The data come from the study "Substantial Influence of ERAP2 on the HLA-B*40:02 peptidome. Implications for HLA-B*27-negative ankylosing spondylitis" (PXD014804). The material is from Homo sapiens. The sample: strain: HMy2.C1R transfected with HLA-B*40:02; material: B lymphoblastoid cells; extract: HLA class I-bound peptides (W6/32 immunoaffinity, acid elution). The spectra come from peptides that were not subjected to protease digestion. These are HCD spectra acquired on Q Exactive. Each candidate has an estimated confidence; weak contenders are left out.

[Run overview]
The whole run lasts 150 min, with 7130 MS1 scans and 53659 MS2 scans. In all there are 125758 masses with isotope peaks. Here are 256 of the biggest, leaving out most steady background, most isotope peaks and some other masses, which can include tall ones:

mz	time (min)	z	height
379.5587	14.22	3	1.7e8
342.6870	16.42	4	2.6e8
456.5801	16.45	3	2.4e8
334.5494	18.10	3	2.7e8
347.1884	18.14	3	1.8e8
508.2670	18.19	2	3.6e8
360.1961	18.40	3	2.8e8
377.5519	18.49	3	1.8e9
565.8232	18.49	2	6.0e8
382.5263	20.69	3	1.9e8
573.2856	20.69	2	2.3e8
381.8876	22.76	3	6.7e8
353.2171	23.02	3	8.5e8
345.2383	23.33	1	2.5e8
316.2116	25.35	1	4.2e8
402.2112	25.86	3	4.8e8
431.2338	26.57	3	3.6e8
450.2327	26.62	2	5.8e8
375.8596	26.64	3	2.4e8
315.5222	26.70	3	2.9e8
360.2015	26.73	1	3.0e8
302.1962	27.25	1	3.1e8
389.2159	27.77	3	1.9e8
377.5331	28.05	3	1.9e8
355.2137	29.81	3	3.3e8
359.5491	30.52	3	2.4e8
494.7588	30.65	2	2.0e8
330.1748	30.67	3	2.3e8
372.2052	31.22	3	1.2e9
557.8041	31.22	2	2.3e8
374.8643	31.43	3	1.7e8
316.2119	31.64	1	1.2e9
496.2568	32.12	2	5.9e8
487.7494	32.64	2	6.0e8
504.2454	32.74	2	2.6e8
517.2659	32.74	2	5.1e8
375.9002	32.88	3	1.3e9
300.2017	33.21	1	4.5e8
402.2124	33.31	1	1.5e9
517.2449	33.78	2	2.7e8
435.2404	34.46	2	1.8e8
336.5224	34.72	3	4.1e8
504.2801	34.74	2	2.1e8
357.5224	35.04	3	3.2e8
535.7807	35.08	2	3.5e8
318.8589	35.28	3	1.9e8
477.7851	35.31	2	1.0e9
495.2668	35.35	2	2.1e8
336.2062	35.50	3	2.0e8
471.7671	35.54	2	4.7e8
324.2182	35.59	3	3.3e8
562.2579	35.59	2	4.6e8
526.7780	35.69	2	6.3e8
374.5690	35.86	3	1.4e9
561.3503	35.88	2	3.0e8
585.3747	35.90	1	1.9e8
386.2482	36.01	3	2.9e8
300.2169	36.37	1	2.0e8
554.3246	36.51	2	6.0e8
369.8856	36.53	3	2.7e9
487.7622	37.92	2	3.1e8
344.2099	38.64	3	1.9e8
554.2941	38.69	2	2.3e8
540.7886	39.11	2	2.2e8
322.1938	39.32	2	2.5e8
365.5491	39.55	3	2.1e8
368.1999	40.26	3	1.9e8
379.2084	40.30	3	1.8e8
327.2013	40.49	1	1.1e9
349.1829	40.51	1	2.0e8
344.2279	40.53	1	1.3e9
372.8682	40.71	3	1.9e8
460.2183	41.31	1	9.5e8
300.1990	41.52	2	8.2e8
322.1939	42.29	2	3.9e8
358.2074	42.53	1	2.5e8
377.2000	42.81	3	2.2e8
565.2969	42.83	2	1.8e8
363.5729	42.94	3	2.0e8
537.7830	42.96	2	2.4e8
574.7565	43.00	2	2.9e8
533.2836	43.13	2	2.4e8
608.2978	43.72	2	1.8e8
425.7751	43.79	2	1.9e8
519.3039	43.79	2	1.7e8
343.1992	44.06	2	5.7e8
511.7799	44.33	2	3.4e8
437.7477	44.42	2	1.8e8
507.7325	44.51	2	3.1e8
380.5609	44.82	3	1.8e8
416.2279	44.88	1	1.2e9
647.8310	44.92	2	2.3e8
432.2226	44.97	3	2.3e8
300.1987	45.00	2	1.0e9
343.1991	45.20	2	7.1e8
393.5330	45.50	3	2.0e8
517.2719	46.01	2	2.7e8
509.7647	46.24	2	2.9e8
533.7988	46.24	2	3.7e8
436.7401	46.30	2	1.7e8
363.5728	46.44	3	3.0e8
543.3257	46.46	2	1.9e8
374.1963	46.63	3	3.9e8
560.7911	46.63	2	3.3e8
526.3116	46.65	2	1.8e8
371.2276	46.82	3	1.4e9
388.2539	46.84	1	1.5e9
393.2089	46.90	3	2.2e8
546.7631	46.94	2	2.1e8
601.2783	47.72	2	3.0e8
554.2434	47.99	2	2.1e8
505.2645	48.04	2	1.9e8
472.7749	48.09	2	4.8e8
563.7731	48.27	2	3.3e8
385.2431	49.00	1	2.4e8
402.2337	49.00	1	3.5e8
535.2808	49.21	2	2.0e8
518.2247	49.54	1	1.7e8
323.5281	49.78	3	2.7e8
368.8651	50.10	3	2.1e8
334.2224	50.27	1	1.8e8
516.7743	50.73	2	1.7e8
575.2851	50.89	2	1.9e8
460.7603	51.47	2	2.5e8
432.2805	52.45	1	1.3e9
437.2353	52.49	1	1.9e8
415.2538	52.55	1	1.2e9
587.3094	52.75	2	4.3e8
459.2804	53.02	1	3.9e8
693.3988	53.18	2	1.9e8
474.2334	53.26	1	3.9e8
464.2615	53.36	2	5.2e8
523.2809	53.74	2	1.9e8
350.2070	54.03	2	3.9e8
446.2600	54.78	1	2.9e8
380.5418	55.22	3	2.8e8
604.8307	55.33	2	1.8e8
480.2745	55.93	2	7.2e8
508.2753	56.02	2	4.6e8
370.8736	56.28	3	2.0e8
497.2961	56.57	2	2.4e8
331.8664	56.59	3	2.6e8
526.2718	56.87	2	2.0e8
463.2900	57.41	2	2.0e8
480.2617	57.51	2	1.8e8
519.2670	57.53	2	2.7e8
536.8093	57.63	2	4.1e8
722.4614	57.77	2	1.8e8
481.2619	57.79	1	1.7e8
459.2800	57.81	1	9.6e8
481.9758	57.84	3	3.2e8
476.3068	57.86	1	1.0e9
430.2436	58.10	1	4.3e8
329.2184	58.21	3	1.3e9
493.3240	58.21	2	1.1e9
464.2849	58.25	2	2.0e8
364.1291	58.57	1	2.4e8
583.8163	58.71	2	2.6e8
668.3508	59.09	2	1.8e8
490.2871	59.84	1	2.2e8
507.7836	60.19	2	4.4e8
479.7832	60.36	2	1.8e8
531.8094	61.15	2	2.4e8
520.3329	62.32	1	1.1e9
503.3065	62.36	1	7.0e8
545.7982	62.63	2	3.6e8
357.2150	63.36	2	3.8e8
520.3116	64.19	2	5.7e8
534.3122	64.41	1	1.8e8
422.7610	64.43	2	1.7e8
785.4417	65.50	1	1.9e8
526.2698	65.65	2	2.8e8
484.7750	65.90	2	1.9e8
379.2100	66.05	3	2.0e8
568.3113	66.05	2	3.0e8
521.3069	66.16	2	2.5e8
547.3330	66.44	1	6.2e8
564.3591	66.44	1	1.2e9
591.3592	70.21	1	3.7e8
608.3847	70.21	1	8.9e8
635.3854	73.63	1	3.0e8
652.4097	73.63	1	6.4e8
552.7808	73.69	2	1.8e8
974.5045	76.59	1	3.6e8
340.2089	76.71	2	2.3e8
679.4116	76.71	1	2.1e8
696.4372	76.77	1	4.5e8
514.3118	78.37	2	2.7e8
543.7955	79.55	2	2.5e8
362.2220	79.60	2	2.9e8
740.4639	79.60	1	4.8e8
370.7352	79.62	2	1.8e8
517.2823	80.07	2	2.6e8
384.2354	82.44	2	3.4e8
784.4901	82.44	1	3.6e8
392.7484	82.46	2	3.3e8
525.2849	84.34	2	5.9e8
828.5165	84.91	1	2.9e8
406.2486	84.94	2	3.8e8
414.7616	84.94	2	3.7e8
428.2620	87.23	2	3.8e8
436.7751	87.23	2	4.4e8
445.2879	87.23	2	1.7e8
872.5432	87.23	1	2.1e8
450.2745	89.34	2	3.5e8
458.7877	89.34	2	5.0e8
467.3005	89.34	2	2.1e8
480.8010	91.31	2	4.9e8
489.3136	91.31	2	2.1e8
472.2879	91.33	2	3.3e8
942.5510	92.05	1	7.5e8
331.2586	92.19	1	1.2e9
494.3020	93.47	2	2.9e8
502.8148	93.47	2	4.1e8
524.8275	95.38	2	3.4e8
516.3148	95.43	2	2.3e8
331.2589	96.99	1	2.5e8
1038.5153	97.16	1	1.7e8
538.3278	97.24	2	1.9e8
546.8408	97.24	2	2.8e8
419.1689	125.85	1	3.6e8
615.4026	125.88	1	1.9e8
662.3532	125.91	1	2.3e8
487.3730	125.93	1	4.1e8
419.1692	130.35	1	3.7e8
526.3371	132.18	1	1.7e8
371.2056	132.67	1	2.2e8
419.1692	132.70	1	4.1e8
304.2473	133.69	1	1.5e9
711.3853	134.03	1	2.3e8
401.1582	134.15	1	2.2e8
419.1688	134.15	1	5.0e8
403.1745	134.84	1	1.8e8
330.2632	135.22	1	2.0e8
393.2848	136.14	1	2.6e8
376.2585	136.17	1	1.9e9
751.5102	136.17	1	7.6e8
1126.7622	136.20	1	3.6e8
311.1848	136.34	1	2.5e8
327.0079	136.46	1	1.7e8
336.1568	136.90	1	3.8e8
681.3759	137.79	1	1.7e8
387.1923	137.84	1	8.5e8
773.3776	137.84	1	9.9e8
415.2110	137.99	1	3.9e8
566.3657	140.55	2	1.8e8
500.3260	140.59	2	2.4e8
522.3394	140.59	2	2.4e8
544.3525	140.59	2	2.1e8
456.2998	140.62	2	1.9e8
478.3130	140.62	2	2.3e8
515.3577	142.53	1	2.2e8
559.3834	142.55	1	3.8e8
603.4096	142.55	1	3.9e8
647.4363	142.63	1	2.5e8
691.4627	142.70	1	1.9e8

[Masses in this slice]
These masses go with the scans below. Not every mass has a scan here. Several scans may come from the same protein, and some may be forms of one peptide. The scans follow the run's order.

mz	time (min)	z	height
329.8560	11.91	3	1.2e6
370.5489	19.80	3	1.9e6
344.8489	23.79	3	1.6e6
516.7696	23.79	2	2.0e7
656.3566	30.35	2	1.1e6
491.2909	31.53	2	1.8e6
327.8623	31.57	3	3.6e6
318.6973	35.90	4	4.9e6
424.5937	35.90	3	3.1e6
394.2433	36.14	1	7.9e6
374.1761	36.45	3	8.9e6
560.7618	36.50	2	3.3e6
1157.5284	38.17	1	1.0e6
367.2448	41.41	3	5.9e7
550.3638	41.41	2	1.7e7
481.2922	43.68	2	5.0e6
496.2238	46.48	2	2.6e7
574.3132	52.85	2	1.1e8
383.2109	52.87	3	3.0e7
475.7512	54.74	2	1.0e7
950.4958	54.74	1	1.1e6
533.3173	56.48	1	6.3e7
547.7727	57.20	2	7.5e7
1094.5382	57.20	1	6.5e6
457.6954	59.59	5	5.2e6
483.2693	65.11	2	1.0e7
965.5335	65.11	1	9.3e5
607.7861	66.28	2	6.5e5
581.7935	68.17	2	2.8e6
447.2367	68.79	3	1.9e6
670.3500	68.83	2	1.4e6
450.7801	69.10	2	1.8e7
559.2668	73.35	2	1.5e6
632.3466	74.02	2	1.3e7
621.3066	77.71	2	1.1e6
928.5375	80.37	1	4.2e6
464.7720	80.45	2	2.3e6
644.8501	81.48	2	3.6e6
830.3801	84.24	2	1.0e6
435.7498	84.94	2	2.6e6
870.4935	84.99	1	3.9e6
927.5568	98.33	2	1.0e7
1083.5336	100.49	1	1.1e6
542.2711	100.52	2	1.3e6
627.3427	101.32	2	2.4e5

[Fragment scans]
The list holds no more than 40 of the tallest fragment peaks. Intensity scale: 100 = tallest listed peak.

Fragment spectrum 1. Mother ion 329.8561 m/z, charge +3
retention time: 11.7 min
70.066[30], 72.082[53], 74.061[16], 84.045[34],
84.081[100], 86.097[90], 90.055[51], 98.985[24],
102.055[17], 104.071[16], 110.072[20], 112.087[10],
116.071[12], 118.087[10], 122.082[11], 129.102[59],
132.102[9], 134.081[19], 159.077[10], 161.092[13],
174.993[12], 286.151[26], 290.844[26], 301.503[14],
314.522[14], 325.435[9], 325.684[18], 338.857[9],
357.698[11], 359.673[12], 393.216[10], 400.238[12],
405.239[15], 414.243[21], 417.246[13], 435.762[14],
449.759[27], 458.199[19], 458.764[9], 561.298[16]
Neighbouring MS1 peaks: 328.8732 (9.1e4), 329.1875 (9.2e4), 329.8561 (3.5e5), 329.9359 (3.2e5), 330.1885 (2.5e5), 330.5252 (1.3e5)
What each peak is: y1 +A at 90.055 | y2 +A at 161.092 | b4 at 458.199 | b6^2 +KK at 357.698 | b7^2 +L at 414.243 | b8^2 +A at 449.759 | b7-18^2 at 405.239 | a2 at 159.077 | E-18 immonium at 84.045 | K-17 immonium at 84.081 | L/I immonium at 86.097 | E immonium at 102.055 | R-17 immonium at 112.087
Best candidate: GERDKKLAA - 0.90
From: Ubiquitin-conjugating enzyme E2 S (UBE2S, Q16763)

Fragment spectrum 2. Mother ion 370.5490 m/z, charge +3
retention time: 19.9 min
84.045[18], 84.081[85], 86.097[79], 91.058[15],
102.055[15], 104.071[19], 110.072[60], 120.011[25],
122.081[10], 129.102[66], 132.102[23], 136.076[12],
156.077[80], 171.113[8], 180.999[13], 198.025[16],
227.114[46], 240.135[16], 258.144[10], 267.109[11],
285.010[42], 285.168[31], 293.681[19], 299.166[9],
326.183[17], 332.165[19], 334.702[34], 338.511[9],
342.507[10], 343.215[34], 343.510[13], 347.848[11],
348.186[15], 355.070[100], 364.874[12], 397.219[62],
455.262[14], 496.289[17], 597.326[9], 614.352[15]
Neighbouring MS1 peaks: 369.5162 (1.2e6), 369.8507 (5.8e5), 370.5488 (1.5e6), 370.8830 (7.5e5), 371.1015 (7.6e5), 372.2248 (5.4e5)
What each peak is: y1 +H at 156.077 | y2 +A at 227.114 | y3 +V at 326.183 | y4 +A at 397.219 | y5 +V at 496.289 | b2 +KE at 258.144 | b5 +KEV at 614.352 | b2-18 at 240.135 | b5-17 at 597.326 | b5-17^2 at 299.166 | prec-17^3 at 364.874 | E-18 immonium at 84.045 | K-17 immonium at 84.081 | E immonium at 102.055 | H immonium at 110.072
Best candidate: KEKEVVAVAH - 0.99
From: Serine/threonine-protein kinase SMG1 (SMG1, Q96Q15)

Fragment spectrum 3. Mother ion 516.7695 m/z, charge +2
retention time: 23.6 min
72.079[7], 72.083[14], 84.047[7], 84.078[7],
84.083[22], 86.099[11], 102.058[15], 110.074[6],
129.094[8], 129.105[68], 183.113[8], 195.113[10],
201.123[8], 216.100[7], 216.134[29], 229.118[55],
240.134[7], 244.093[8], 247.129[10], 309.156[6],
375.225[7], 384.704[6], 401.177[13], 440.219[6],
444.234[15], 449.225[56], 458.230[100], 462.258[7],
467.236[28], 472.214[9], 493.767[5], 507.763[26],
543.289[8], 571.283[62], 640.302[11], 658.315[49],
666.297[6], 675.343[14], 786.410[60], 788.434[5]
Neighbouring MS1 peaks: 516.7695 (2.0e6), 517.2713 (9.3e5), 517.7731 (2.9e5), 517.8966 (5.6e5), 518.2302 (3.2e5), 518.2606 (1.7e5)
What each peak is: y2 +EV at 247.129 | y3 +K at 375.225 | y4 +S at 462.258 | b3 +RED at 401.177 | b4 +A at 472.214 | b5 +V at 571.283 | b6 +S at 658.315 | b7 +K at 786.410 | b8^2 +E at 458.230 | y2-18 at 229.118 | b6-18 at 640.302 | b7-18^2 at 384.704 | b8-18^2 at 449.225 | a5 at 543.289 | prec-18^2 at 507.763 | int. SK at 216.134 | V immonium at 72.079
Best candidate: REDAVSKEV - 0.99
From: Translocon-associated protein subunit gamma (SSR3, Q9UNL2)

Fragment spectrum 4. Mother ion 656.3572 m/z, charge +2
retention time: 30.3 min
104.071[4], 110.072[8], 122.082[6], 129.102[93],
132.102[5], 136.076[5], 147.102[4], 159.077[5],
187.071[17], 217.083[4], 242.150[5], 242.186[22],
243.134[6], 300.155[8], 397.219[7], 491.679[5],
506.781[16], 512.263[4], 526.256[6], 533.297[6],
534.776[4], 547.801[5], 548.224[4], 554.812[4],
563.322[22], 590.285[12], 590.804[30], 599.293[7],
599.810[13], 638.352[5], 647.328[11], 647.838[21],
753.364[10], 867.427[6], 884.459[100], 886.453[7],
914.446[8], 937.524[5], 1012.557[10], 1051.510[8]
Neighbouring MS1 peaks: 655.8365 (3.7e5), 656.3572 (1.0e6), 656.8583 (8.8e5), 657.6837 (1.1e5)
What each peak is: y1 +L at 132.102 | y7 at 884.459 | y8 +K at 1012.557 | y8^2 at 506.781 | y9^2 +L at 563.322 | b2 +GE at 187.071 | b3 +L at 300.155 | b8 at 937.524 | b9^2 +Q at 533.297 | b10^2 +D at 590.804 | y7-17 at 867.427 | y9-17^2 at 554.812 | a2 at 159.077 | prec-17^2 at 647.838 | int. LK at 242.186 | int. EL at 243.134 | int. PRQQQD at 753.364
Best candidate: GELKPRQQQDL - 0.99
From: Gasdermin-E (GSDME, O60443)

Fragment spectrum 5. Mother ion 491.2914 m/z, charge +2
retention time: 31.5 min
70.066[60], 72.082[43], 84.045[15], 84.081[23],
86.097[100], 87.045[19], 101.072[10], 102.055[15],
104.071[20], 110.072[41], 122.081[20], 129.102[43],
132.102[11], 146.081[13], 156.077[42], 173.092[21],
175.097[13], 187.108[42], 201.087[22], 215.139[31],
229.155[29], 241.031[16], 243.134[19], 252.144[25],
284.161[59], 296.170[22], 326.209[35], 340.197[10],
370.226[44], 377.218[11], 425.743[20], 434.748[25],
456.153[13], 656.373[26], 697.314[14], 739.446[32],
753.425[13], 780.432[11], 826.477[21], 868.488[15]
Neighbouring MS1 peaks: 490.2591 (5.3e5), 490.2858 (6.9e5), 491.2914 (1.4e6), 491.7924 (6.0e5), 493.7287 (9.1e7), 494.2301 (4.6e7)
What each peak is: y1 +L at 132.102 | y2 +P at 229.155 | y3 +P at 326.209 | y6 +KRE at 739.446 | y6^2 at 370.226 | y7 +E at 868.488 | y7^2 at 434.748 | b2 +LE at 243.134 | b5 +KRE at 656.373 | b6 +P at 753.425 | b6^2 at 377.218 | b7^2 +P at 425.743 | a2 at 215.139 | P immonium at 70.066 | E-18 immonium at 84.045 | K-17 immonium at 84.081 | L/I immonium at 86.097 | E immonium at 102.055
Best candidate: LEKREPPL - 0.98
From: DNA repair protein complementing XP-A cells (XPA, P23025)

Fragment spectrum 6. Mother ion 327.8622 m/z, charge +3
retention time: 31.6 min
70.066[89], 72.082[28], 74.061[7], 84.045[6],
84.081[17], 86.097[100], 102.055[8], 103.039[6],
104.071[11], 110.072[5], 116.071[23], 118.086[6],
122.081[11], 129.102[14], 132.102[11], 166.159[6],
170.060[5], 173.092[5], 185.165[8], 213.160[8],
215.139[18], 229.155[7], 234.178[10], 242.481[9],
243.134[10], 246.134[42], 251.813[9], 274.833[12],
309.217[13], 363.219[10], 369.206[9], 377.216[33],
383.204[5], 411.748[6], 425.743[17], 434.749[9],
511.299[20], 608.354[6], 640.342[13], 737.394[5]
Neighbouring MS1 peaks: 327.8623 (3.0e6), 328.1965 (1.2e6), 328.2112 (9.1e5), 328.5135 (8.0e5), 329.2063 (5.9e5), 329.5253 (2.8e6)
Same neutral mass as scan 5, at another charge and at about the same time. Shared peaks include that scan's b2, b6^2, b7^2, y1, y2 and y7^2.
What each peak is: y1 +L at 132.102 | y2 +P at 229.155 | y7^2 at 434.749 | b2 +LE at 243.134 | b6^2 at 377.216 | b7^2 +P at 425.743 | a2 at 215.139 | int. REP at 383.204 | int. KREP at 511.299 | P immonium at 70.066 | E-18 immonium at 84.045 | K-17 immonium at 84.081 | L/I immonium at 86.097 | E immonium at 102.055
Best candidate: LEKREPPL - 0.95
From: DNA repair protein complementing XP-A cells (XPA, P23025)

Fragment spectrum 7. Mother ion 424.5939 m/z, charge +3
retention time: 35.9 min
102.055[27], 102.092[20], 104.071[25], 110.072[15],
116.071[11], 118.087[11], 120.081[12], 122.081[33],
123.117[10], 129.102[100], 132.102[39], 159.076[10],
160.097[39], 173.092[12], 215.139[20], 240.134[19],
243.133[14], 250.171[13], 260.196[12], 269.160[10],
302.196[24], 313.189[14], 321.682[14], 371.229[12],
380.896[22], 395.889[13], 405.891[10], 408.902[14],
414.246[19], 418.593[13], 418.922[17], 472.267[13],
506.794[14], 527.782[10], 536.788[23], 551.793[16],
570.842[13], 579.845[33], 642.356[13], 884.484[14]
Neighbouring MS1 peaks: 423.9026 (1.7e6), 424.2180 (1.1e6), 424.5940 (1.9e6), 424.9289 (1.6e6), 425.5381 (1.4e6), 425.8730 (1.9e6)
What each peak is: y1 +L at 132.102 | y2 +K at 260.196 | b3 +REK at 414.246 | b5 +ID at 642.356 | b5^2 at 321.682 | b7 +LE at 884.484 | b8^2 +K at 506.794 | b9^2 +K at 570.842 | prec-18^3 at 418.593 | prec-17^3 at 418.922 | int. EKI at 371.229 | E immonium at 102.055
Best candidate: REKIDLEKKL - 0.99
From: Centrosomal protein of 85 kDa (CEP85, Q6P2H3)

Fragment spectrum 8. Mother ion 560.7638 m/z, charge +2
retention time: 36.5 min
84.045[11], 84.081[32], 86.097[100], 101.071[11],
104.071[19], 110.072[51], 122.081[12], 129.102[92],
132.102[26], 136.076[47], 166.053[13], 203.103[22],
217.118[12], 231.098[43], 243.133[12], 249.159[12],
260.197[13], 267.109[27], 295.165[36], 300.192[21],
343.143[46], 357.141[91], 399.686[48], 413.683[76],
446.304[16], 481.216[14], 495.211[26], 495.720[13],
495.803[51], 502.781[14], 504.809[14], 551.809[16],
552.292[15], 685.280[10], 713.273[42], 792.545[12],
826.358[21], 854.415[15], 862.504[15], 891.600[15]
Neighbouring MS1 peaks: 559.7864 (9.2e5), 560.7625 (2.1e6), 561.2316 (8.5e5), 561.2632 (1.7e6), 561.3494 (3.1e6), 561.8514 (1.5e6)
What each peak is: y1 +L at 132.102 | y2 +Y at 295.165 | y7 at 854.415 | b2 +HE at 267.109 | b6 at 713.273 | b6^2 at 357.141 | b7 +L at 826.358 | b7^2 at 413.683 | b8^2 +Y at 495.211 | a6 at 685.280 | E-18 immonium at 84.045 | L/I immonium at 86.097 | H immonium at 110.072 | Y immonium at 136.076
Best candidate: HEHDGHLYL - 0.99
From: Adipocyte plasma membrane-associated protein (APMAP, Q9HDC9)

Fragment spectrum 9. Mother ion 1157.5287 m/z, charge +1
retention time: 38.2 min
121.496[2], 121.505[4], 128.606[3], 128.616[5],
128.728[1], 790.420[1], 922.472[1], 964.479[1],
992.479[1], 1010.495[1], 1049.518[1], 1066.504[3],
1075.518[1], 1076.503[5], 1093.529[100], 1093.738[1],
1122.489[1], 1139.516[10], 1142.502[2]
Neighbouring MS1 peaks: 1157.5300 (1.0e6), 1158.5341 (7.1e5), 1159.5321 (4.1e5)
What each peak is: b9 at 992.479 | a9 at 964.479 | prec-64 at 1093.529 | prec-18 at 1139.516
Best candidate: REANFTVSSM(ox) - 0.60; else another sequence or form - 0.40
From: Eukaryotic initiation factor 4A-III (EIF4A3, P38919), if the peptide is right

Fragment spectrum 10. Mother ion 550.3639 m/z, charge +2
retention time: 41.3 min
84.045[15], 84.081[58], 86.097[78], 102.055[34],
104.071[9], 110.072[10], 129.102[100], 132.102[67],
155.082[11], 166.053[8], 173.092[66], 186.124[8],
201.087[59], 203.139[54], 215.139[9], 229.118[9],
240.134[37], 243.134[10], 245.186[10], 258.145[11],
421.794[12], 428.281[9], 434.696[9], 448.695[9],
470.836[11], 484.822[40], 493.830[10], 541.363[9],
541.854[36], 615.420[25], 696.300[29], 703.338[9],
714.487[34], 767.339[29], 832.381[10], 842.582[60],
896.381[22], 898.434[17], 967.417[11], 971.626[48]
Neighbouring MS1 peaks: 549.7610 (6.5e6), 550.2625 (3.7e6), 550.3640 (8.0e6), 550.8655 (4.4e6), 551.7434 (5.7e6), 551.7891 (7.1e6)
What each peak is: y1 +L at 132.102 | y2 +I at 245.186 | y5 +TRI at 615.420 | y6 +V at 714.487 | y7 +K at 842.582 | y7^2 at 421.794 | y8 +E at 971.626 | b2 +KE at 258.145 | b2-18 at 240.134 | prec-18^2 at 541.363 | prec-17^2 at 541.854 | E-18 immonium at 84.045 | K-17 immonium at 84.081 | L/I immonium at 86.097 | E immonium at 102.055
Best candidate: KEKVTRIIL - 0.98
From: V-type proton ATPase subunit H (ATP6V1H, Q9UI12)

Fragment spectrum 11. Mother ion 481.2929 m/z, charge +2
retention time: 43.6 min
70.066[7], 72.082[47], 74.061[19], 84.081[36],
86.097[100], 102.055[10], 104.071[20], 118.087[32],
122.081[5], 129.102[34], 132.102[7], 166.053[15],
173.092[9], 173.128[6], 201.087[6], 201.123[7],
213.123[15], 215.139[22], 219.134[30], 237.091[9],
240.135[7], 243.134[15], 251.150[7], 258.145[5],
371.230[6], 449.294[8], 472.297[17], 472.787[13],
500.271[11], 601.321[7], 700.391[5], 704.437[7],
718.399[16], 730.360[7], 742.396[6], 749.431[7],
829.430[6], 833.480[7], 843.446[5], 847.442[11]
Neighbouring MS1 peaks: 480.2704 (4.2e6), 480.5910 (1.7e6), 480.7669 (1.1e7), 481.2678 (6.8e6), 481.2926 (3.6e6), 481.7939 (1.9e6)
What each peak is: y1 +M(ox) at 166.053 | y2 +A at 237.091 | y6 at 704.437 | y7 +E at 833.480 | b2 +KE at 258.145 | b3 +I at 371.230 | y2-64 at 173.092 | b2-18 at 240.135 | prec-64^2 at 449.294 | K-17 immonium at 84.081 | L/I immonium at 86.097 | E immonium at 102.055
Best candidate: KEIKLLAM(ox) - 0.65; else KELIKMVT - 0.35
From: Condensin-2 complex subunit D3 (NCAPD3, P42695), if the peptide is right

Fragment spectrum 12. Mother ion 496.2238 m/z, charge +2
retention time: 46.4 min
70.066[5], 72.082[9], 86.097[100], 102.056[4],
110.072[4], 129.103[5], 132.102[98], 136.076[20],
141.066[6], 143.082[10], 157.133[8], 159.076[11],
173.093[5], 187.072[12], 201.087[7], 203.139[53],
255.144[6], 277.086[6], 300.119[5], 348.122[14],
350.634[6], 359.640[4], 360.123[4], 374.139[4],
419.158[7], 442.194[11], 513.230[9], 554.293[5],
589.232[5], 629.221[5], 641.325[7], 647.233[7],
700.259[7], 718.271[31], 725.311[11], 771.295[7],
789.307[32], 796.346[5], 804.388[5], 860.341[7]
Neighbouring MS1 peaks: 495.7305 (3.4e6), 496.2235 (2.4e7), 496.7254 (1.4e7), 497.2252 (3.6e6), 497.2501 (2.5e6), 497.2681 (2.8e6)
What each peak is: y1 +L at 132.102 | y2 +A at 203.139 | b2 +AE at 201.087 | b3 +M(ox) at 348.122 | b6 +PDS at 647.233 | b7 +A at 718.271 | b8 +A at 789.307 | b9 +A at 860.341 | b6-18 at 629.221 | b7-18 at 700.259 | b8-64 at 725.311 | b8-18 at 771.295 | b9-64 at 796.346 | a2 at 173.093 | int. SA-18 at 141.066 | int. AA at 143.082 | int. SA at 159.076 | int. EM(ox) at 277.086 | int. PDS at 300.119 | int. M(ox)PD at 360.123 | int. EM(ox)P at 374.139 | int. PDSAA at 442.194 | int. PDSAAA at 513.230 | P immonium at 70.066 | L/I immonium at 86.097 | E immonium at 102.056
Best candidate: AEM(ox)PDSAAAL - 0.99
From: Gasdermin-E (GSDME, O60443)

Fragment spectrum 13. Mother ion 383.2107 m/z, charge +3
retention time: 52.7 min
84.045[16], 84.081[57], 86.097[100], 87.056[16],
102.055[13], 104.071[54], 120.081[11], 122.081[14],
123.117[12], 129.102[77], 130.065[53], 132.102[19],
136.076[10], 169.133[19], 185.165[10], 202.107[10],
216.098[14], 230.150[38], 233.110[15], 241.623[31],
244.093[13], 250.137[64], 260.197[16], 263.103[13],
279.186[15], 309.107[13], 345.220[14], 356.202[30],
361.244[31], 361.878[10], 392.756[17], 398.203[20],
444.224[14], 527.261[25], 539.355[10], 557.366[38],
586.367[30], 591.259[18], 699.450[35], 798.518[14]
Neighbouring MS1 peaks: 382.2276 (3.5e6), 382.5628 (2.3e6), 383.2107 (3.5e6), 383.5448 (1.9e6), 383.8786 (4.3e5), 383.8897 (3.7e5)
What each peak is: y1 +L at 132.102 | y2 +K at 260.197 | y3 +T at 361.244 | y5 +PV at 557.366 | y5^2 at 279.186 | b3 +KEW at 444.224 | b4 +M(ox) at 591.259 | y5-18 at 539.355 | b4-64 at 527.261 | a2 at 230.150 | prec-64^3 at 361.878 | E-18 immonium at 84.045 | K-17 immonium at 84.081 | L/I immonium at 86.097 | E immonium at 102.055
Best candidate: KEWM(ox)PVTKL - 0.99
From: Small ribosomal subunit protein uS5 (RPS2, P15880)

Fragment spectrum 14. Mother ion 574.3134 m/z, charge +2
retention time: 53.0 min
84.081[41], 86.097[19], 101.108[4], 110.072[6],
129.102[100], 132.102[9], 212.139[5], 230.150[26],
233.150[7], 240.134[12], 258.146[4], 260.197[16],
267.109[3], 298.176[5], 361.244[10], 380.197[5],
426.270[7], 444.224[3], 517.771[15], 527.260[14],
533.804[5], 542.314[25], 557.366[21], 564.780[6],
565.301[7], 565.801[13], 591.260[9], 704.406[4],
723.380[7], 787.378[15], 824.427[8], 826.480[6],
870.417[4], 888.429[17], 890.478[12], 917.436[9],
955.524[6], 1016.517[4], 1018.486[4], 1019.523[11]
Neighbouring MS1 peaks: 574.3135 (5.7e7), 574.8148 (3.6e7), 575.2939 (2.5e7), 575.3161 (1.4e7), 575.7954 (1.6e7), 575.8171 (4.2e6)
Same neutral mass as scan 13, at another charge and at about the same time. Recurring here: that scan's b3, b4, y1, y2, y3 and y5.
What each peak is: y1 +L at 132.102 | y2 +K at 260.197 | y3 +T at 361.244 | y5 +PV at 557.366 | y6 +M(ox) at 704.406 | y7 +W at 890.478 | y8 +E at 1019.523 | b2 +KE at 258.146 | b3 +W at 444.224 | b4 +M(ox) at 591.260 | b6 +PV at 787.378 | b7 +T at 888.429 | b8 +K at 1016.517 | y7-64 at 826.480 | y8-64 at 955.524 | b2-18 at 240.134 | b4-64 at 527.260 | b6-64 at 723.380 | b7-64 at 824.427 | b7-18 at 870.417 | a1 at 101.108 | a2 at 230.150 | prec-64^2 at 542.314 | prec-17^2 at 565.801 | int. PVT at 298.176 | int. PVTK at 426.270 | K-17 immonium at 84.081 | L/I immonium at 86.097
Best candidate: KEWM(ox)PVTKL - 0.99
From: Small ribosomal subunit protein uS5 (RPS2, P15880)

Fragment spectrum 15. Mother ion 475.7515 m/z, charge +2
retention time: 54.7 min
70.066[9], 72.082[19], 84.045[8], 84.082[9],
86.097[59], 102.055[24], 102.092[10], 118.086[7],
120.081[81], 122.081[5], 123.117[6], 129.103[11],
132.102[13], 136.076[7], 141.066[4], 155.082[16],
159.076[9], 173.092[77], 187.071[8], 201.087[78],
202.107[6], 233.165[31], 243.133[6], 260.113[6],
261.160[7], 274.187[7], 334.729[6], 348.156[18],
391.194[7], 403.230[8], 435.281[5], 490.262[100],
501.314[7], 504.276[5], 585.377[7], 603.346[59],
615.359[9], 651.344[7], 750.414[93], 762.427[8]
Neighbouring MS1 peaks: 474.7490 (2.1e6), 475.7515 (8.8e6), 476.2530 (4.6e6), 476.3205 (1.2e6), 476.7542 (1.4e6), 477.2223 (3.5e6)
What each peak is: y1 +V at 118.086 | y2 +R at 274.187 | y3 +E at 403.230 | y4 +S at 490.262 | y5 +I at 603.346 | y6 +F at 750.414 | b2 +AE at 201.087 | b3 +F at 348.156 | a2 at 173.092 | int. FI-28 at 233.165 | int. FI at 261.160 | V immonium at 72.082 | E-18 immonium at 84.045 | L/I immonium at 86.097 | E immonium at 102.055 | F immonium at 120.081
Best candidate: AEFISERV - 0.99
From: GPI-anchor transamidase component PIGU (PIGU, Q9H490)

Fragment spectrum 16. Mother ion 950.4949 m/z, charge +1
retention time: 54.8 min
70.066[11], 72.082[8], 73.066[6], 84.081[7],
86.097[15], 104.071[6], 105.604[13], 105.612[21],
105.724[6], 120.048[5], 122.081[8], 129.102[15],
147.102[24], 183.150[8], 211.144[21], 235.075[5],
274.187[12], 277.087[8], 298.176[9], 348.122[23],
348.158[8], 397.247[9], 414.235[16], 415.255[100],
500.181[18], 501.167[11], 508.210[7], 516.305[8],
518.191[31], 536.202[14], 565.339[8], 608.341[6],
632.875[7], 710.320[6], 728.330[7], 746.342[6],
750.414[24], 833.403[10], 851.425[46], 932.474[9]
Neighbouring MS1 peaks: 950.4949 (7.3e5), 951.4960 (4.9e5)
Same neutral mass as scan 15, at another charge and at about the same time. Shared peaks include that scan's b3, y2 and y6.
What each peak is: y2 +RV at 274.187 | y6 at 750.414 | b3 +AEF at 348.158 | b7 at 833.403 | prec-18 at 932.474 | V immonium at 72.082 | L/I immonium at 86.097
Best candidate: AEFISERV - 0.85; else another sequence or form - 0.15
From: GPI-anchor transamidase component PIGU (PIGU, Q9H490)
Likely also present: AEM(ox)STPLSV (1+), giving b3 at 348.122 | y4 at 415.255 | y5 at 516.305 | b5 at 536.202 | b7 at 746.342

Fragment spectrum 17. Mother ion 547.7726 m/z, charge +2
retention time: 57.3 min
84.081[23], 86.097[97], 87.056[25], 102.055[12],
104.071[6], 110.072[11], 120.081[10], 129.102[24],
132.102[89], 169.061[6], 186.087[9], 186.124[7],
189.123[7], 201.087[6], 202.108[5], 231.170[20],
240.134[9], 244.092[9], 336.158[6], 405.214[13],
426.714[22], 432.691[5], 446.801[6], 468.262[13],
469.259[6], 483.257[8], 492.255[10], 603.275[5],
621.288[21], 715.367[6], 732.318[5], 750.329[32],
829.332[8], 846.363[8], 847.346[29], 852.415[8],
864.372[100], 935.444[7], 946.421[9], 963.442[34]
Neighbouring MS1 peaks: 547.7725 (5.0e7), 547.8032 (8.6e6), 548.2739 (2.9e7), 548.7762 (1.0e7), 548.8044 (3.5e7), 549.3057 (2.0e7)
What each peak is: y1 +L at 132.102 | y2 +V at 231.170 | b3 +KEF at 405.214 | b5 +SE at 621.288 | b6 +E at 750.329 | b7 +N at 864.372 | b7^2 at 432.691 | b8 +V at 963.442 | b2-18 at 240.134 | b5-18 at 603.275 | b6-18 at 732.318 | b7-18 at 846.363 | b7-17 at 847.346 | b8-17 at 946.421 | a8 at 935.444 | int. EN at 244.092 | K-17 immonium at 84.081 | L/I immonium at 86.097 | N immonium at 87.056 | E immonium at 102.055 | F immonium at 120.081
Best candidate: KEFSEENVL - 0.99
From: Regulator of G-protein signaling 10 (RGS10, O43665)

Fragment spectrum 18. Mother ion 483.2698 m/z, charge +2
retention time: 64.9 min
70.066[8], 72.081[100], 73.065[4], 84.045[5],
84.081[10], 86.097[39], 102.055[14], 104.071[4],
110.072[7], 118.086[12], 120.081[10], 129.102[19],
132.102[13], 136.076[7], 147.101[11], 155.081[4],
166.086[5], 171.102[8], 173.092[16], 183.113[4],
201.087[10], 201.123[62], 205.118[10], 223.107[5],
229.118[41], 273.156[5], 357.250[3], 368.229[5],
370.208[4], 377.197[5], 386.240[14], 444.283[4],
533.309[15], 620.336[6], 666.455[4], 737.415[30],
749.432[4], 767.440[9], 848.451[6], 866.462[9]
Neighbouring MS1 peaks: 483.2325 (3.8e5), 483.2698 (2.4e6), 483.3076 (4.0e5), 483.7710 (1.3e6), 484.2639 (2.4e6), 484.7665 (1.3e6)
What each peak is: y1 +V at 118.086 | y2 +S at 205.118 | y7 at 737.415 | y8 +E at 866.462 | b2 +VE at 229.118 | b8 at 848.451 | a2 at 201.123 | int. SGK at 273.156 | int. SGKL at 386.240 | V immonium at 72.081 | E-18 immonium at 84.045 | K-17 immonium at 84.081 | L/I immonium at 86.097 | E immonium at 102.055 | F immonium at 120.081
Best candidate: VESGKLFSV - 0.85; else KKEFSIDV - 0.05
From: Nuclear pore complex protein Nup160 (NUP160, Q12769)

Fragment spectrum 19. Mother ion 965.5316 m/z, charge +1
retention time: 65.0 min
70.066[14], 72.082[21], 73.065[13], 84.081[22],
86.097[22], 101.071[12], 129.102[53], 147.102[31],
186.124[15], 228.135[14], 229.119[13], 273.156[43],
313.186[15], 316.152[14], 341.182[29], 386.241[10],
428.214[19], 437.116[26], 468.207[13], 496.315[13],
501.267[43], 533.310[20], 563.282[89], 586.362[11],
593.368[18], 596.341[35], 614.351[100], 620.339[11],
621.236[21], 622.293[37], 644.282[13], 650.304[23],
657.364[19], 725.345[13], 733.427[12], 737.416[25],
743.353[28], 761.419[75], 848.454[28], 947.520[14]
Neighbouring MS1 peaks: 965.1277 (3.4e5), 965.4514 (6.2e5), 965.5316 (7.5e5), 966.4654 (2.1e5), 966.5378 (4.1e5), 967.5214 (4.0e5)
Same neutral mass as scan 18, in a different charge state and at about the same time. Recurring here: that scan's b2, b8 and y7.
What each peak is: y5 at 593.368 | y7 +SG at 737.416 | b2 +VE at 229.119 | b3 +S at 316.152 | b5 +GK at 501.267 | b6 +L at 614.351 | b7 +F at 761.419 | b8 +S at 848.454 | b6-18 at 596.341 | a7 at 733.427 | prec-18 at 947.520 | int. SGK at 273.156 | int. SGKL at 386.241 | V immonium at 72.082 | K-17 immonium at 84.081 | L/I immonium at 86.097
Best candidate: VESGKLFSV - 0.99
From: Nuclear pore complex protein Nup160 (NUP160, Q12769)

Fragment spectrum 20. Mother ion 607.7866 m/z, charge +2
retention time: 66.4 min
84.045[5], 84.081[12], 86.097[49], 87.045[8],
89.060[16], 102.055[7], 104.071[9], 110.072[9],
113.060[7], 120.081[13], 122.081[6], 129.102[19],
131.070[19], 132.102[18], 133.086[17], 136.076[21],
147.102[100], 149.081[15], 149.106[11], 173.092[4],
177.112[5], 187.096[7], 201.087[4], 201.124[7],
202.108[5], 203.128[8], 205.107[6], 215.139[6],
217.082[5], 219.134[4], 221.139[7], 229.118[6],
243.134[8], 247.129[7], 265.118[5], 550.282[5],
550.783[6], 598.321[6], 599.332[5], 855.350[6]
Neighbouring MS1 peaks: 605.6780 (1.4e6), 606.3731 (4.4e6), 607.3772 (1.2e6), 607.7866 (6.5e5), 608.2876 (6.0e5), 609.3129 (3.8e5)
What each peak is: y1 +L at 132.102 | y2 +D at 247.129 | b7 at 855.350 | y2-18 at 229.118 | E-18 immonium at 84.045 | K-17 immonium at 84.081 | L/I immonium at 86.097 | E immonium at 102.055 | F immonium at 120.081
Best candidate: KEFSM(ox)TDIDL - 0.75; else TKSHDDGNIDL - 0.05; else another sequence or form - 0.20
From: GA-binding protein alpha chain (GABPA, Q06546), if the peptide is right

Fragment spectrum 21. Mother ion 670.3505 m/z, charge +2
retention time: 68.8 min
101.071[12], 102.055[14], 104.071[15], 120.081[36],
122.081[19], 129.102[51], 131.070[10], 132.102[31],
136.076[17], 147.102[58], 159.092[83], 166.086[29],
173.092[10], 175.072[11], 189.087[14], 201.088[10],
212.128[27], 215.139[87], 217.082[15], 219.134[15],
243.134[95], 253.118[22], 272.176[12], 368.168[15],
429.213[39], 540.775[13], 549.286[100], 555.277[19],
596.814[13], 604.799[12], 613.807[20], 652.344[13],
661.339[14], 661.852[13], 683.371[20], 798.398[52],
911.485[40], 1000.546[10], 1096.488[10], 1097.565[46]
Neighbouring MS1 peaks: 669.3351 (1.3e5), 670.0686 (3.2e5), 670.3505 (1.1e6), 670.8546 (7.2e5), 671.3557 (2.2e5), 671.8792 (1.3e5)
What each peak is: y1 +F at 166.086 | y2 +S at 253.118 | y5 +SKS at 555.277 | y6 +K at 683.371 | y7 +D at 798.398 | y8 +L at 911.485 | y9 +W at 1097.565 | y9^2 at 549.286 | y10^2 +E at 613.807 | b2 +LE at 243.134 | b3 +W at 429.213 | b8 at 1000.546 | y9-17^2 at 540.775 | y10-18^2 at 604.799 | a2 at 215.139 | prec-18^2 at 661.339 | int. SS at 175.072 | E immonium at 102.055 | F immonium at 120.081 | W immonium at 159.092
Best candidate: LEWLDKSKSSF - 0.99
From: Vacuolar protein-sorting-associated protein 25 (VPS25, Q9BRG1)

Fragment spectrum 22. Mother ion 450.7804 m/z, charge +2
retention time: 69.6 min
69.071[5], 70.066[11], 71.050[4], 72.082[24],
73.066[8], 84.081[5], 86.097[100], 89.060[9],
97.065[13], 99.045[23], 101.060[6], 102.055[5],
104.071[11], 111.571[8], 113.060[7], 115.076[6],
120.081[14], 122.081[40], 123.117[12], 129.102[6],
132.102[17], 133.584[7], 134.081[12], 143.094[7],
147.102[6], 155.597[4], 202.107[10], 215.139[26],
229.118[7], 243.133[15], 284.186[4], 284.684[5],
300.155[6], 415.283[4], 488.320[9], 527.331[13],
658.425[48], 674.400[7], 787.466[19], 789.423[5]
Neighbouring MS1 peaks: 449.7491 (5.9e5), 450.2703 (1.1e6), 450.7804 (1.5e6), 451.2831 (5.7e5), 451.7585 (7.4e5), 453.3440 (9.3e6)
What each peak is: y1 +L at 132.102 | y4 +IRS at 488.320 | y6 +GI at 658.425 | y7 +E at 787.466 | b2 +IE at 243.133 | b3 +G at 300.155 | a2 at 215.139 | L/I immonium at 86.097 | E immonium at 102.055
Best candidate: IEGIIRSL - 0.50; else IEGISRLI - 0.45
From: Serine/threonine-protein kinase SMG1 (SMG1, Q96Q15), if the peptide is right

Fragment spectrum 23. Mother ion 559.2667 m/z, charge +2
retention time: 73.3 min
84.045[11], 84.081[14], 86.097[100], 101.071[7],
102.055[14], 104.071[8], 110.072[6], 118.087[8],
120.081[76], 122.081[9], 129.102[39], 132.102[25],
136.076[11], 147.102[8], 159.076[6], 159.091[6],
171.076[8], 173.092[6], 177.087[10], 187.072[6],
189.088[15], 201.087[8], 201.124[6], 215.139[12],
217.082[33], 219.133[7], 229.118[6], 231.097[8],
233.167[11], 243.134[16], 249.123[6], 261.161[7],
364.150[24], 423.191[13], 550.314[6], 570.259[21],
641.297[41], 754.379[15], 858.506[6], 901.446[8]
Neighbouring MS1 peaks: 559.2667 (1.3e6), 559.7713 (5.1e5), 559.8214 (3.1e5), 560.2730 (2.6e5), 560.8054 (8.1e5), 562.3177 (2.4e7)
What each peak is: y3 +KEM(ox) at 423.191 | y4 +F at 570.259 | y5 +A at 641.297 | y6 +L at 754.379 | y7 +F at 901.446 | b2 +TD at 217.082 | b3 +F at 364.150 | y2-64 at 231.097 | a2 at 189.088 | int. FL-28 at 233.167 | int. FL at 261.161 | E-18 immonium at 84.045 | K-17 immonium at 84.081 | L/I immonium at 86.097 | E immonium at 102.055 | F immonium at 120.081
Best candidate: TDFLAFKEM(ox) - 0.99
From: ADP-ribosylation factor-like protein 2-binding protein (ARL2BP, Q9Y2Y0)

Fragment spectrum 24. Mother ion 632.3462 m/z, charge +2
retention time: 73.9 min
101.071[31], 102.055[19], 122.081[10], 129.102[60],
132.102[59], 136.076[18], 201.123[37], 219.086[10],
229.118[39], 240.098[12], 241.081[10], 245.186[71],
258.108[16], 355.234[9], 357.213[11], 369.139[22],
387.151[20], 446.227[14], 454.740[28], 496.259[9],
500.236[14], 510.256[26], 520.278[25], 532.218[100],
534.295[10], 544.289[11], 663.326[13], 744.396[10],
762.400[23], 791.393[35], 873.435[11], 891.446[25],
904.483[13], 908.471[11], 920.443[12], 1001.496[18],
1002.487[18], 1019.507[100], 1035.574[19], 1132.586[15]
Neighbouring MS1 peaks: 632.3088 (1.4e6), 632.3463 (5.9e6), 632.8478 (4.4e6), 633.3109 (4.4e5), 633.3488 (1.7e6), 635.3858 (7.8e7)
What each peak is: y1 +L at 132.102 | y2 +L at 245.186 | y8 at 1035.574 | b2 +VE at 229.118 | b3 +K at 357.213 | b4 +Y at 520.278 | b6 +IE at 762.400 | b7 +E at 891.446 | b7^2 at 446.227 | b8 +Q at 1019.507 | b8^2 at 510.256 | b9 +L at 1132.586 | y3-18 at 355.234 | b6-18 at 744.396 | b7-18 at 873.435 | b8-18 at 1001.496 | b8-17 at 1002.487 | a2 at 201.123 | int. EQ-18 at 240.098 | int. EQ at 258.108 | int. EEQ-18 at 369.139 | int. EEQ at 387.151 | int. IEEQ at 500.236 | int. EKYI at 534.295 | Q immonium at 101.071 | E immonium at 102.055 | Y immonium at 136.076
Best candidate: VEKYIEEQLL - 0.99
From: ADP-ribosylation factor-like protein 2-binding protein (ARL2BP, Q9Y2Y0)

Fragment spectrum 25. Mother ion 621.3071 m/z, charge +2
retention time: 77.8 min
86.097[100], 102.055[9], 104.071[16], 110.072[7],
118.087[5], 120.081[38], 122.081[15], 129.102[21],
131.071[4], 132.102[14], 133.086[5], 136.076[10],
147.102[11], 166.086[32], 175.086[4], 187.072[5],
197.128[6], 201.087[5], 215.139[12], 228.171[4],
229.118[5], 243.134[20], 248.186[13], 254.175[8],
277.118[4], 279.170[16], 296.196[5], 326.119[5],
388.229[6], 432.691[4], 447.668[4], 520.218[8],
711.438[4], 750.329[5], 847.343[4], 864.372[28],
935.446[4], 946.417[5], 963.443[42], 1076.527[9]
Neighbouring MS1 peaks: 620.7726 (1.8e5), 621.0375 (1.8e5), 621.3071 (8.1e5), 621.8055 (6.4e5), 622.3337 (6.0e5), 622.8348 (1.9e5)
Against scan 17, this peptide measures about 147.07 Da heavier. The peaks in common include scan 17's b6, b7, b7^2 and b8. Shifted by that mass: scan 17's y1 to 279.170 (y2 here).
What each peak is: y1 +F at 166.086 | y2 +L at 279.170 | b6 at 750.329 | b7 +N at 864.372 | b7^2 at 432.691 | b8 +V at 963.443 | b9 +L at 1076.527 | b7-17 at 847.343 | b8-17 at 946.417 | a8 at 935.446 | int. EF at 277.118 | L/I immonium at 86.097 | E immonium at 102.055 | F immonium at 120.081
Best candidate: KEFSEENVLF - 0.90
From: Regulator of G-protein signaling 10 (RGS10, O43665)

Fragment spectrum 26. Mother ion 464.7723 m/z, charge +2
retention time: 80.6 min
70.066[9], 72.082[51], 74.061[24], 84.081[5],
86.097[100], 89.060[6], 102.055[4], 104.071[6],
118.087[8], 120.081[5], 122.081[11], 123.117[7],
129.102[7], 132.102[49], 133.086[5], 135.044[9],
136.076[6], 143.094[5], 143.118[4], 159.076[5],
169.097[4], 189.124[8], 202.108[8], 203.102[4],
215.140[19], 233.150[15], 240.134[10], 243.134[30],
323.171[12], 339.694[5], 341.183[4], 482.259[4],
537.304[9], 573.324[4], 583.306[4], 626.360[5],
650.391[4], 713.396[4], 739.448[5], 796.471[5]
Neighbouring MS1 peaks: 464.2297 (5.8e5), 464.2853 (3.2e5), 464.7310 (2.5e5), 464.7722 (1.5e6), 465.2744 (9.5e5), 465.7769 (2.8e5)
What each peak is: y1 +I at 132.102 | y2 +T at 233.150 | y6 at 573.324 | b2 +LE at 243.134 | a2 at 215.140 | int. PA at 169.097 | int. TT at 203.102 | int. PAA at 240.134 | int. PAAT at 341.183 | P immonium at 70.066 | T immonium at 74.061 | L/I immonium at 86.097 | E immonium at 102.055
Best candidate: LEIPAATTI - 0.99
From: Gasdermin-E (GSDME, O60443)

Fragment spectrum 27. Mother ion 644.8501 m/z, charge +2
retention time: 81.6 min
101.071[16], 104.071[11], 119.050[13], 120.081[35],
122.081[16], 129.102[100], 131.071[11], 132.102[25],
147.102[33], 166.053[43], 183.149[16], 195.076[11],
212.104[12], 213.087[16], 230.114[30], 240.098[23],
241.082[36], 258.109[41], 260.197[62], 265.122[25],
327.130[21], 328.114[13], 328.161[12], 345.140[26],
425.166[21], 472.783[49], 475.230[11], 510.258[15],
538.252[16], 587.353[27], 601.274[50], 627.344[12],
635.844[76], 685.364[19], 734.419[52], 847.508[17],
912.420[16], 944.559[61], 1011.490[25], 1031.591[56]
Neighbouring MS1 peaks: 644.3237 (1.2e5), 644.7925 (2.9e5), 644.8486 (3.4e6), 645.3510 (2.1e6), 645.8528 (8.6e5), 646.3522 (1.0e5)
What each peak is: y1 +L at 132.102 | y2 +K at 260.197 | y5 +NNV at 587.353 | y6 +F at 734.419 | y7 +L at 847.508 | y8 +P at 944.559 | y8^2 at 472.783 | y9 +S at 1031.591 | b2 +QE at 258.109 | b3 +S at 345.140 | b2-18 at 240.098 | b2-17 at 241.082 | b3-18 at 327.130 | b3-17 at 328.114 | b4-17 at 425.166 | b5-17 at 538.252 | b8-18 at 912.420 | b9-18 at 1011.490 | a1 at 101.071 | a2 at 230.114 | prec-18^2 at 635.844 | int. NNV at 328.161 | int. FNNV at 475.230 | int. PLFNNV at 685.364 | F immonium at 120.081
Best candidate: QESPLFNNVKL - 0.99
From: Vacuolar protein-sorting-associated protein 25 (VPS25, Q9BRG1)

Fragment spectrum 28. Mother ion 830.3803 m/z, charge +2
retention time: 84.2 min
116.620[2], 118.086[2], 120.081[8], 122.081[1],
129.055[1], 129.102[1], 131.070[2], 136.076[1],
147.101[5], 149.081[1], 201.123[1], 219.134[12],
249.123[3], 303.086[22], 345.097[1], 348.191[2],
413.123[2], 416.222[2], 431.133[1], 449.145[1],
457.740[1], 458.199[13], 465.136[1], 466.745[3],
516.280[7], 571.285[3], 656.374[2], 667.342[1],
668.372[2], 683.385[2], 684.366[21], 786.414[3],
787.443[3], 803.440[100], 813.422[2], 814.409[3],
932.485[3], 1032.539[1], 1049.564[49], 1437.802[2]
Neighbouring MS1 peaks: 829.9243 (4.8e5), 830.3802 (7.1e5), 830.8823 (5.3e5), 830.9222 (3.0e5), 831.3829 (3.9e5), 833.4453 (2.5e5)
What each peak is: no ion series assigned
Best candidate: none found

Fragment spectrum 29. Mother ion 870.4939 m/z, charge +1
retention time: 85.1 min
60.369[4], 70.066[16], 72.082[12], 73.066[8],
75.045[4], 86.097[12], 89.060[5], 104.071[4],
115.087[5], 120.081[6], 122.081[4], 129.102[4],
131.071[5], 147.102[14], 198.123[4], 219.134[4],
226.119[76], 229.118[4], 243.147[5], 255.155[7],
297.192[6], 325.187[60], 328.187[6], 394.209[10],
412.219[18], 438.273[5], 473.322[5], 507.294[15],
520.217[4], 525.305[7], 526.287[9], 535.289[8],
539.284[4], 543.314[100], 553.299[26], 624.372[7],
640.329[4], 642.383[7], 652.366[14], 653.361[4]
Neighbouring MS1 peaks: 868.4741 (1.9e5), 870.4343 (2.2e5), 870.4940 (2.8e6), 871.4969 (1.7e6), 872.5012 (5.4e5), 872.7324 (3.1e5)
What each peak is: y2 +SL at 219.134 | y5 +PQV at 543.314 | y6 +V at 642.383 | b2 +LD at 229.118 | b3 +V at 328.187 | b5 +PQ at 553.299 | b6 +V at 652.366 | y5-18 at 525.305 | y5-17 at 526.287 | y6-18 at 624.372 | b5-18 at 535.289 | int. PQ-28 at 198.123 | int. PQ at 226.119 | int. VPQ at 325.187 | int. PQVS at 412.219 | P immonium at 70.066 | V immonium at 72.082 | L/I immonium at 86.097
Best candidate: LDVPQVSL - 0.99
From: Eukaryotic initiation factor 4A-III (EIF4A3, P38919)

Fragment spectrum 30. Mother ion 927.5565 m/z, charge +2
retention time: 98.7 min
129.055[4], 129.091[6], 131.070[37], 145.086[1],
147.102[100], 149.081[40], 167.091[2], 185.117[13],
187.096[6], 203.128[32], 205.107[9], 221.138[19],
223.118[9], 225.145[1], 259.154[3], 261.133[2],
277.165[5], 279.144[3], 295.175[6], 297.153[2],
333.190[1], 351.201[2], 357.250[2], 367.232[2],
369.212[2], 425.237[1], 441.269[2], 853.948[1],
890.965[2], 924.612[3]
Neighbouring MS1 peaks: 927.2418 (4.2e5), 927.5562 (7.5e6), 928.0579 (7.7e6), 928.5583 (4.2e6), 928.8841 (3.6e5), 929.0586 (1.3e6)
What each peak is: no ion series assigned
Best candidate: no confident match

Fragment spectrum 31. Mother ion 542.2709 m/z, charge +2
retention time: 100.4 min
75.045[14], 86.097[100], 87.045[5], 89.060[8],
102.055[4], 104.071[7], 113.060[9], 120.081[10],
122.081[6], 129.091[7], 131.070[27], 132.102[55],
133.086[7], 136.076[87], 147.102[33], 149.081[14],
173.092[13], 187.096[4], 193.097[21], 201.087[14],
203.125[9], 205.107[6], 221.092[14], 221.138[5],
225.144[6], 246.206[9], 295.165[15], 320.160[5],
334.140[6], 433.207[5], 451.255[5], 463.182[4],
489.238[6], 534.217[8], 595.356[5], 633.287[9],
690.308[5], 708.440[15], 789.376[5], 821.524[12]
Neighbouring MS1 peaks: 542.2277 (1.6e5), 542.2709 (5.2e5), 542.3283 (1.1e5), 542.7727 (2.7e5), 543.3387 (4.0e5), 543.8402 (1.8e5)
What each peak is: y1 +L at 132.102 | y2 +Y at 295.165 | y4 +VG at 451.255 | b2 +AE at 201.087 | b4 +FD at 463.182 | b5 +A at 534.217 | b6 +V at 633.287 | b8 +VG at 789.376 | a2 at 173.092 | a3 at 320.160 | int. GY-28 at 193.097 | int. GY at 221.092 | int. FDA at 334.140 | int. FDAV at 433.207 | L/I immonium at 86.097 | E immonium at 102.055 | F immonium at 120.081 | Y immonium at 136.076
Best candidate: AEFDAVVGYL - 0.99
From: ADP-ribosylation factor-like protein 2-binding protein (ARL2BP, Q9Y2Y0)

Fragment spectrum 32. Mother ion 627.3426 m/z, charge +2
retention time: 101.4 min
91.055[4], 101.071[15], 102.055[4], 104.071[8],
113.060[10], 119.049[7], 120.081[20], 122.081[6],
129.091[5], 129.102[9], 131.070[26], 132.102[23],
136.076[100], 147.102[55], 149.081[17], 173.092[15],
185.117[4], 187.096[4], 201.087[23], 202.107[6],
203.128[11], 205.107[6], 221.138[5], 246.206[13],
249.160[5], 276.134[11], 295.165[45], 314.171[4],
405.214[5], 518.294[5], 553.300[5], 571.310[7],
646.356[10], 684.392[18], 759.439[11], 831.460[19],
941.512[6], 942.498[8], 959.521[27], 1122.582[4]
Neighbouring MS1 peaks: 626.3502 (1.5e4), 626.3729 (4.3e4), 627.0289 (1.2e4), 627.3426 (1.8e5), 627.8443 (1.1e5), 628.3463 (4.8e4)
What each peak is: y1 +I at 132.102 | y2 +Y at 295.165 | b2 +AE at 201.087 | b3 +I at 314.171 | b5 +KE at 571.310 | b6 +L at 684.392 | b7 +F at 831.460 | b8 +Q at 959.521 | b9 +Y at 1122.582 | y3-18 at 405.214 | y8-18^2 at 518.294 | b5-18 at 553.300 | b8-18 at 941.512 | b8-17 at 942.498 | a2 at 173.092 | int. FQ at 276.134 | Q immonium at 101.071 | E immonium at 102.055 | F immonium at 120.081 | Y immonium at 136.076
Best candidate: AEIKELFQYI - 0.99
From: Intraflagellar transport protein 46 homolog (IFT46, Q9NQC8)

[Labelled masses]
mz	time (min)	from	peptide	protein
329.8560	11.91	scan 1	GERDKKLAA	UBE2S
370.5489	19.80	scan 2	KEKEVVAVAH	SMG1
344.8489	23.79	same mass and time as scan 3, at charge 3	REDAVSKEV	SSR3
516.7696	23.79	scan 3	REDAVSKEV	SSR3
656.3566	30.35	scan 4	GELKPRQQQDL	GSDME
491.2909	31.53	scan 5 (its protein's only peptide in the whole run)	LEKREPPL	XPA (rests on one peptide)
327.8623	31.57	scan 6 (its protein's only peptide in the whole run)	LEKREPPL	XPA (rests on one peptide)
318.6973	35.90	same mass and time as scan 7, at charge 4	REKIDLEKKL	CEP85
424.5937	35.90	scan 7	REKIDLEKKL	CEP85
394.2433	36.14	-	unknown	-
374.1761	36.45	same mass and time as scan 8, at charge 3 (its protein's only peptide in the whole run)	HEHDGHLYL	APMAP (rests on one peptide)
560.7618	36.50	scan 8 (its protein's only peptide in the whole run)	HEHDGHLYL	APMAP (rests on one peptide)
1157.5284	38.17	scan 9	REANFTVSSM(ox) (uncertain)	EIF4A3, if the peptide is right
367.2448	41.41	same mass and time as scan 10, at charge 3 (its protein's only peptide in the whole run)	KEKVTRIIL	ATP6V1H (rests on one peptide)
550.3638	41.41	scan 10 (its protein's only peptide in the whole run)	KEKVTRIIL	ATP6V1H (rests on one peptide)
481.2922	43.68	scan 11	KEIKLLAM(ox) (uncertain)	NCAPD3, if the peptide is right
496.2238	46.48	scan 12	AEM(ox)PDSAAAL	GSDME
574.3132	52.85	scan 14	KEWM(ox)PVTKL	RPS2
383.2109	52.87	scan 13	KEWM(ox)PVTKL	RPS2
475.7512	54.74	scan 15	AEFISERV	PIGU
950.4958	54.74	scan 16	AEFISERV	PIGU
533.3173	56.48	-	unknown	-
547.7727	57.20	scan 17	KEFSEENVL	RGS10
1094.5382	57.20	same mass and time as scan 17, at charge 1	KEFSEENVL	RGS10
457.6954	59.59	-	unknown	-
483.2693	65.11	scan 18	VESGKLFSV	NUP160
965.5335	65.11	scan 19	VESGKLFSV	NUP160
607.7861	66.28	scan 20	KEFSM(ox)TDIDL (uncertain)	GABPA, if the peptide is right
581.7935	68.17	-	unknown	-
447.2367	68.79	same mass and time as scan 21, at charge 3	LEWLDKSKSSF	VPS25
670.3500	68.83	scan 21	LEWLDKSKSSF	VPS25
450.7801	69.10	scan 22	IEGIIRSL (uncertain)	SMG1, if the peptide is right
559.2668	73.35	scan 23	TDFLAFKEM(ox)	ARL2BP
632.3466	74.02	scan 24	VEKYIEEQLL	ARL2BP
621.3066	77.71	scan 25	KEFSEENVLF	RGS10
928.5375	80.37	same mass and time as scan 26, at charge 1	LEIPAATTI	GSDME
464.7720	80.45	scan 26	LEIPAATTI	GSDME
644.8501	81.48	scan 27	QESPLFNNVKL	VPS25
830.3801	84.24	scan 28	unknown	-
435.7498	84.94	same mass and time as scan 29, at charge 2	LDVPQVSL	EIF4A3
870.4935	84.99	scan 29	LDVPQVSL	EIF4A3
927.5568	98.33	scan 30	unknown	-
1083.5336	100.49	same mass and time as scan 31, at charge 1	AEFDAVVGYL	ARL2BP
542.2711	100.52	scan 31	AEFDAVVGYL	ARL2BP
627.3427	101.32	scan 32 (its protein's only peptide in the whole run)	AEIKELFQYI	IFT46 (rests on one peptide)

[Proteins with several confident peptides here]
- Scans 4, 12 and 26: 3 peptides of Gasdermin-E (GSDME, O60443). These scans cover residues 209-217, 346-356 and 394-403 of its 496 residues.
- Scans 17 and 25: 2 peptides of Regulator of G-protein signaling 10 (RGS10, O43665). These scans cover residues 61-70 of its 181 residues.
- Scans 21 and 27: 2 peptides of Vacuolar protein-sorting-associated protein 25 (VPS25, Q9BRG1). These scans cover residues 55-65 and 87-97 of its 176 residues.
- Scans 23, 24 and 31: 3 peptides of ADP-ribosylation factor-like protein 2-binding protein (ARL2BP, Q9Y2Y0). These scans cover residues 19-28, 73-82 and 116-124 of its 163 residues.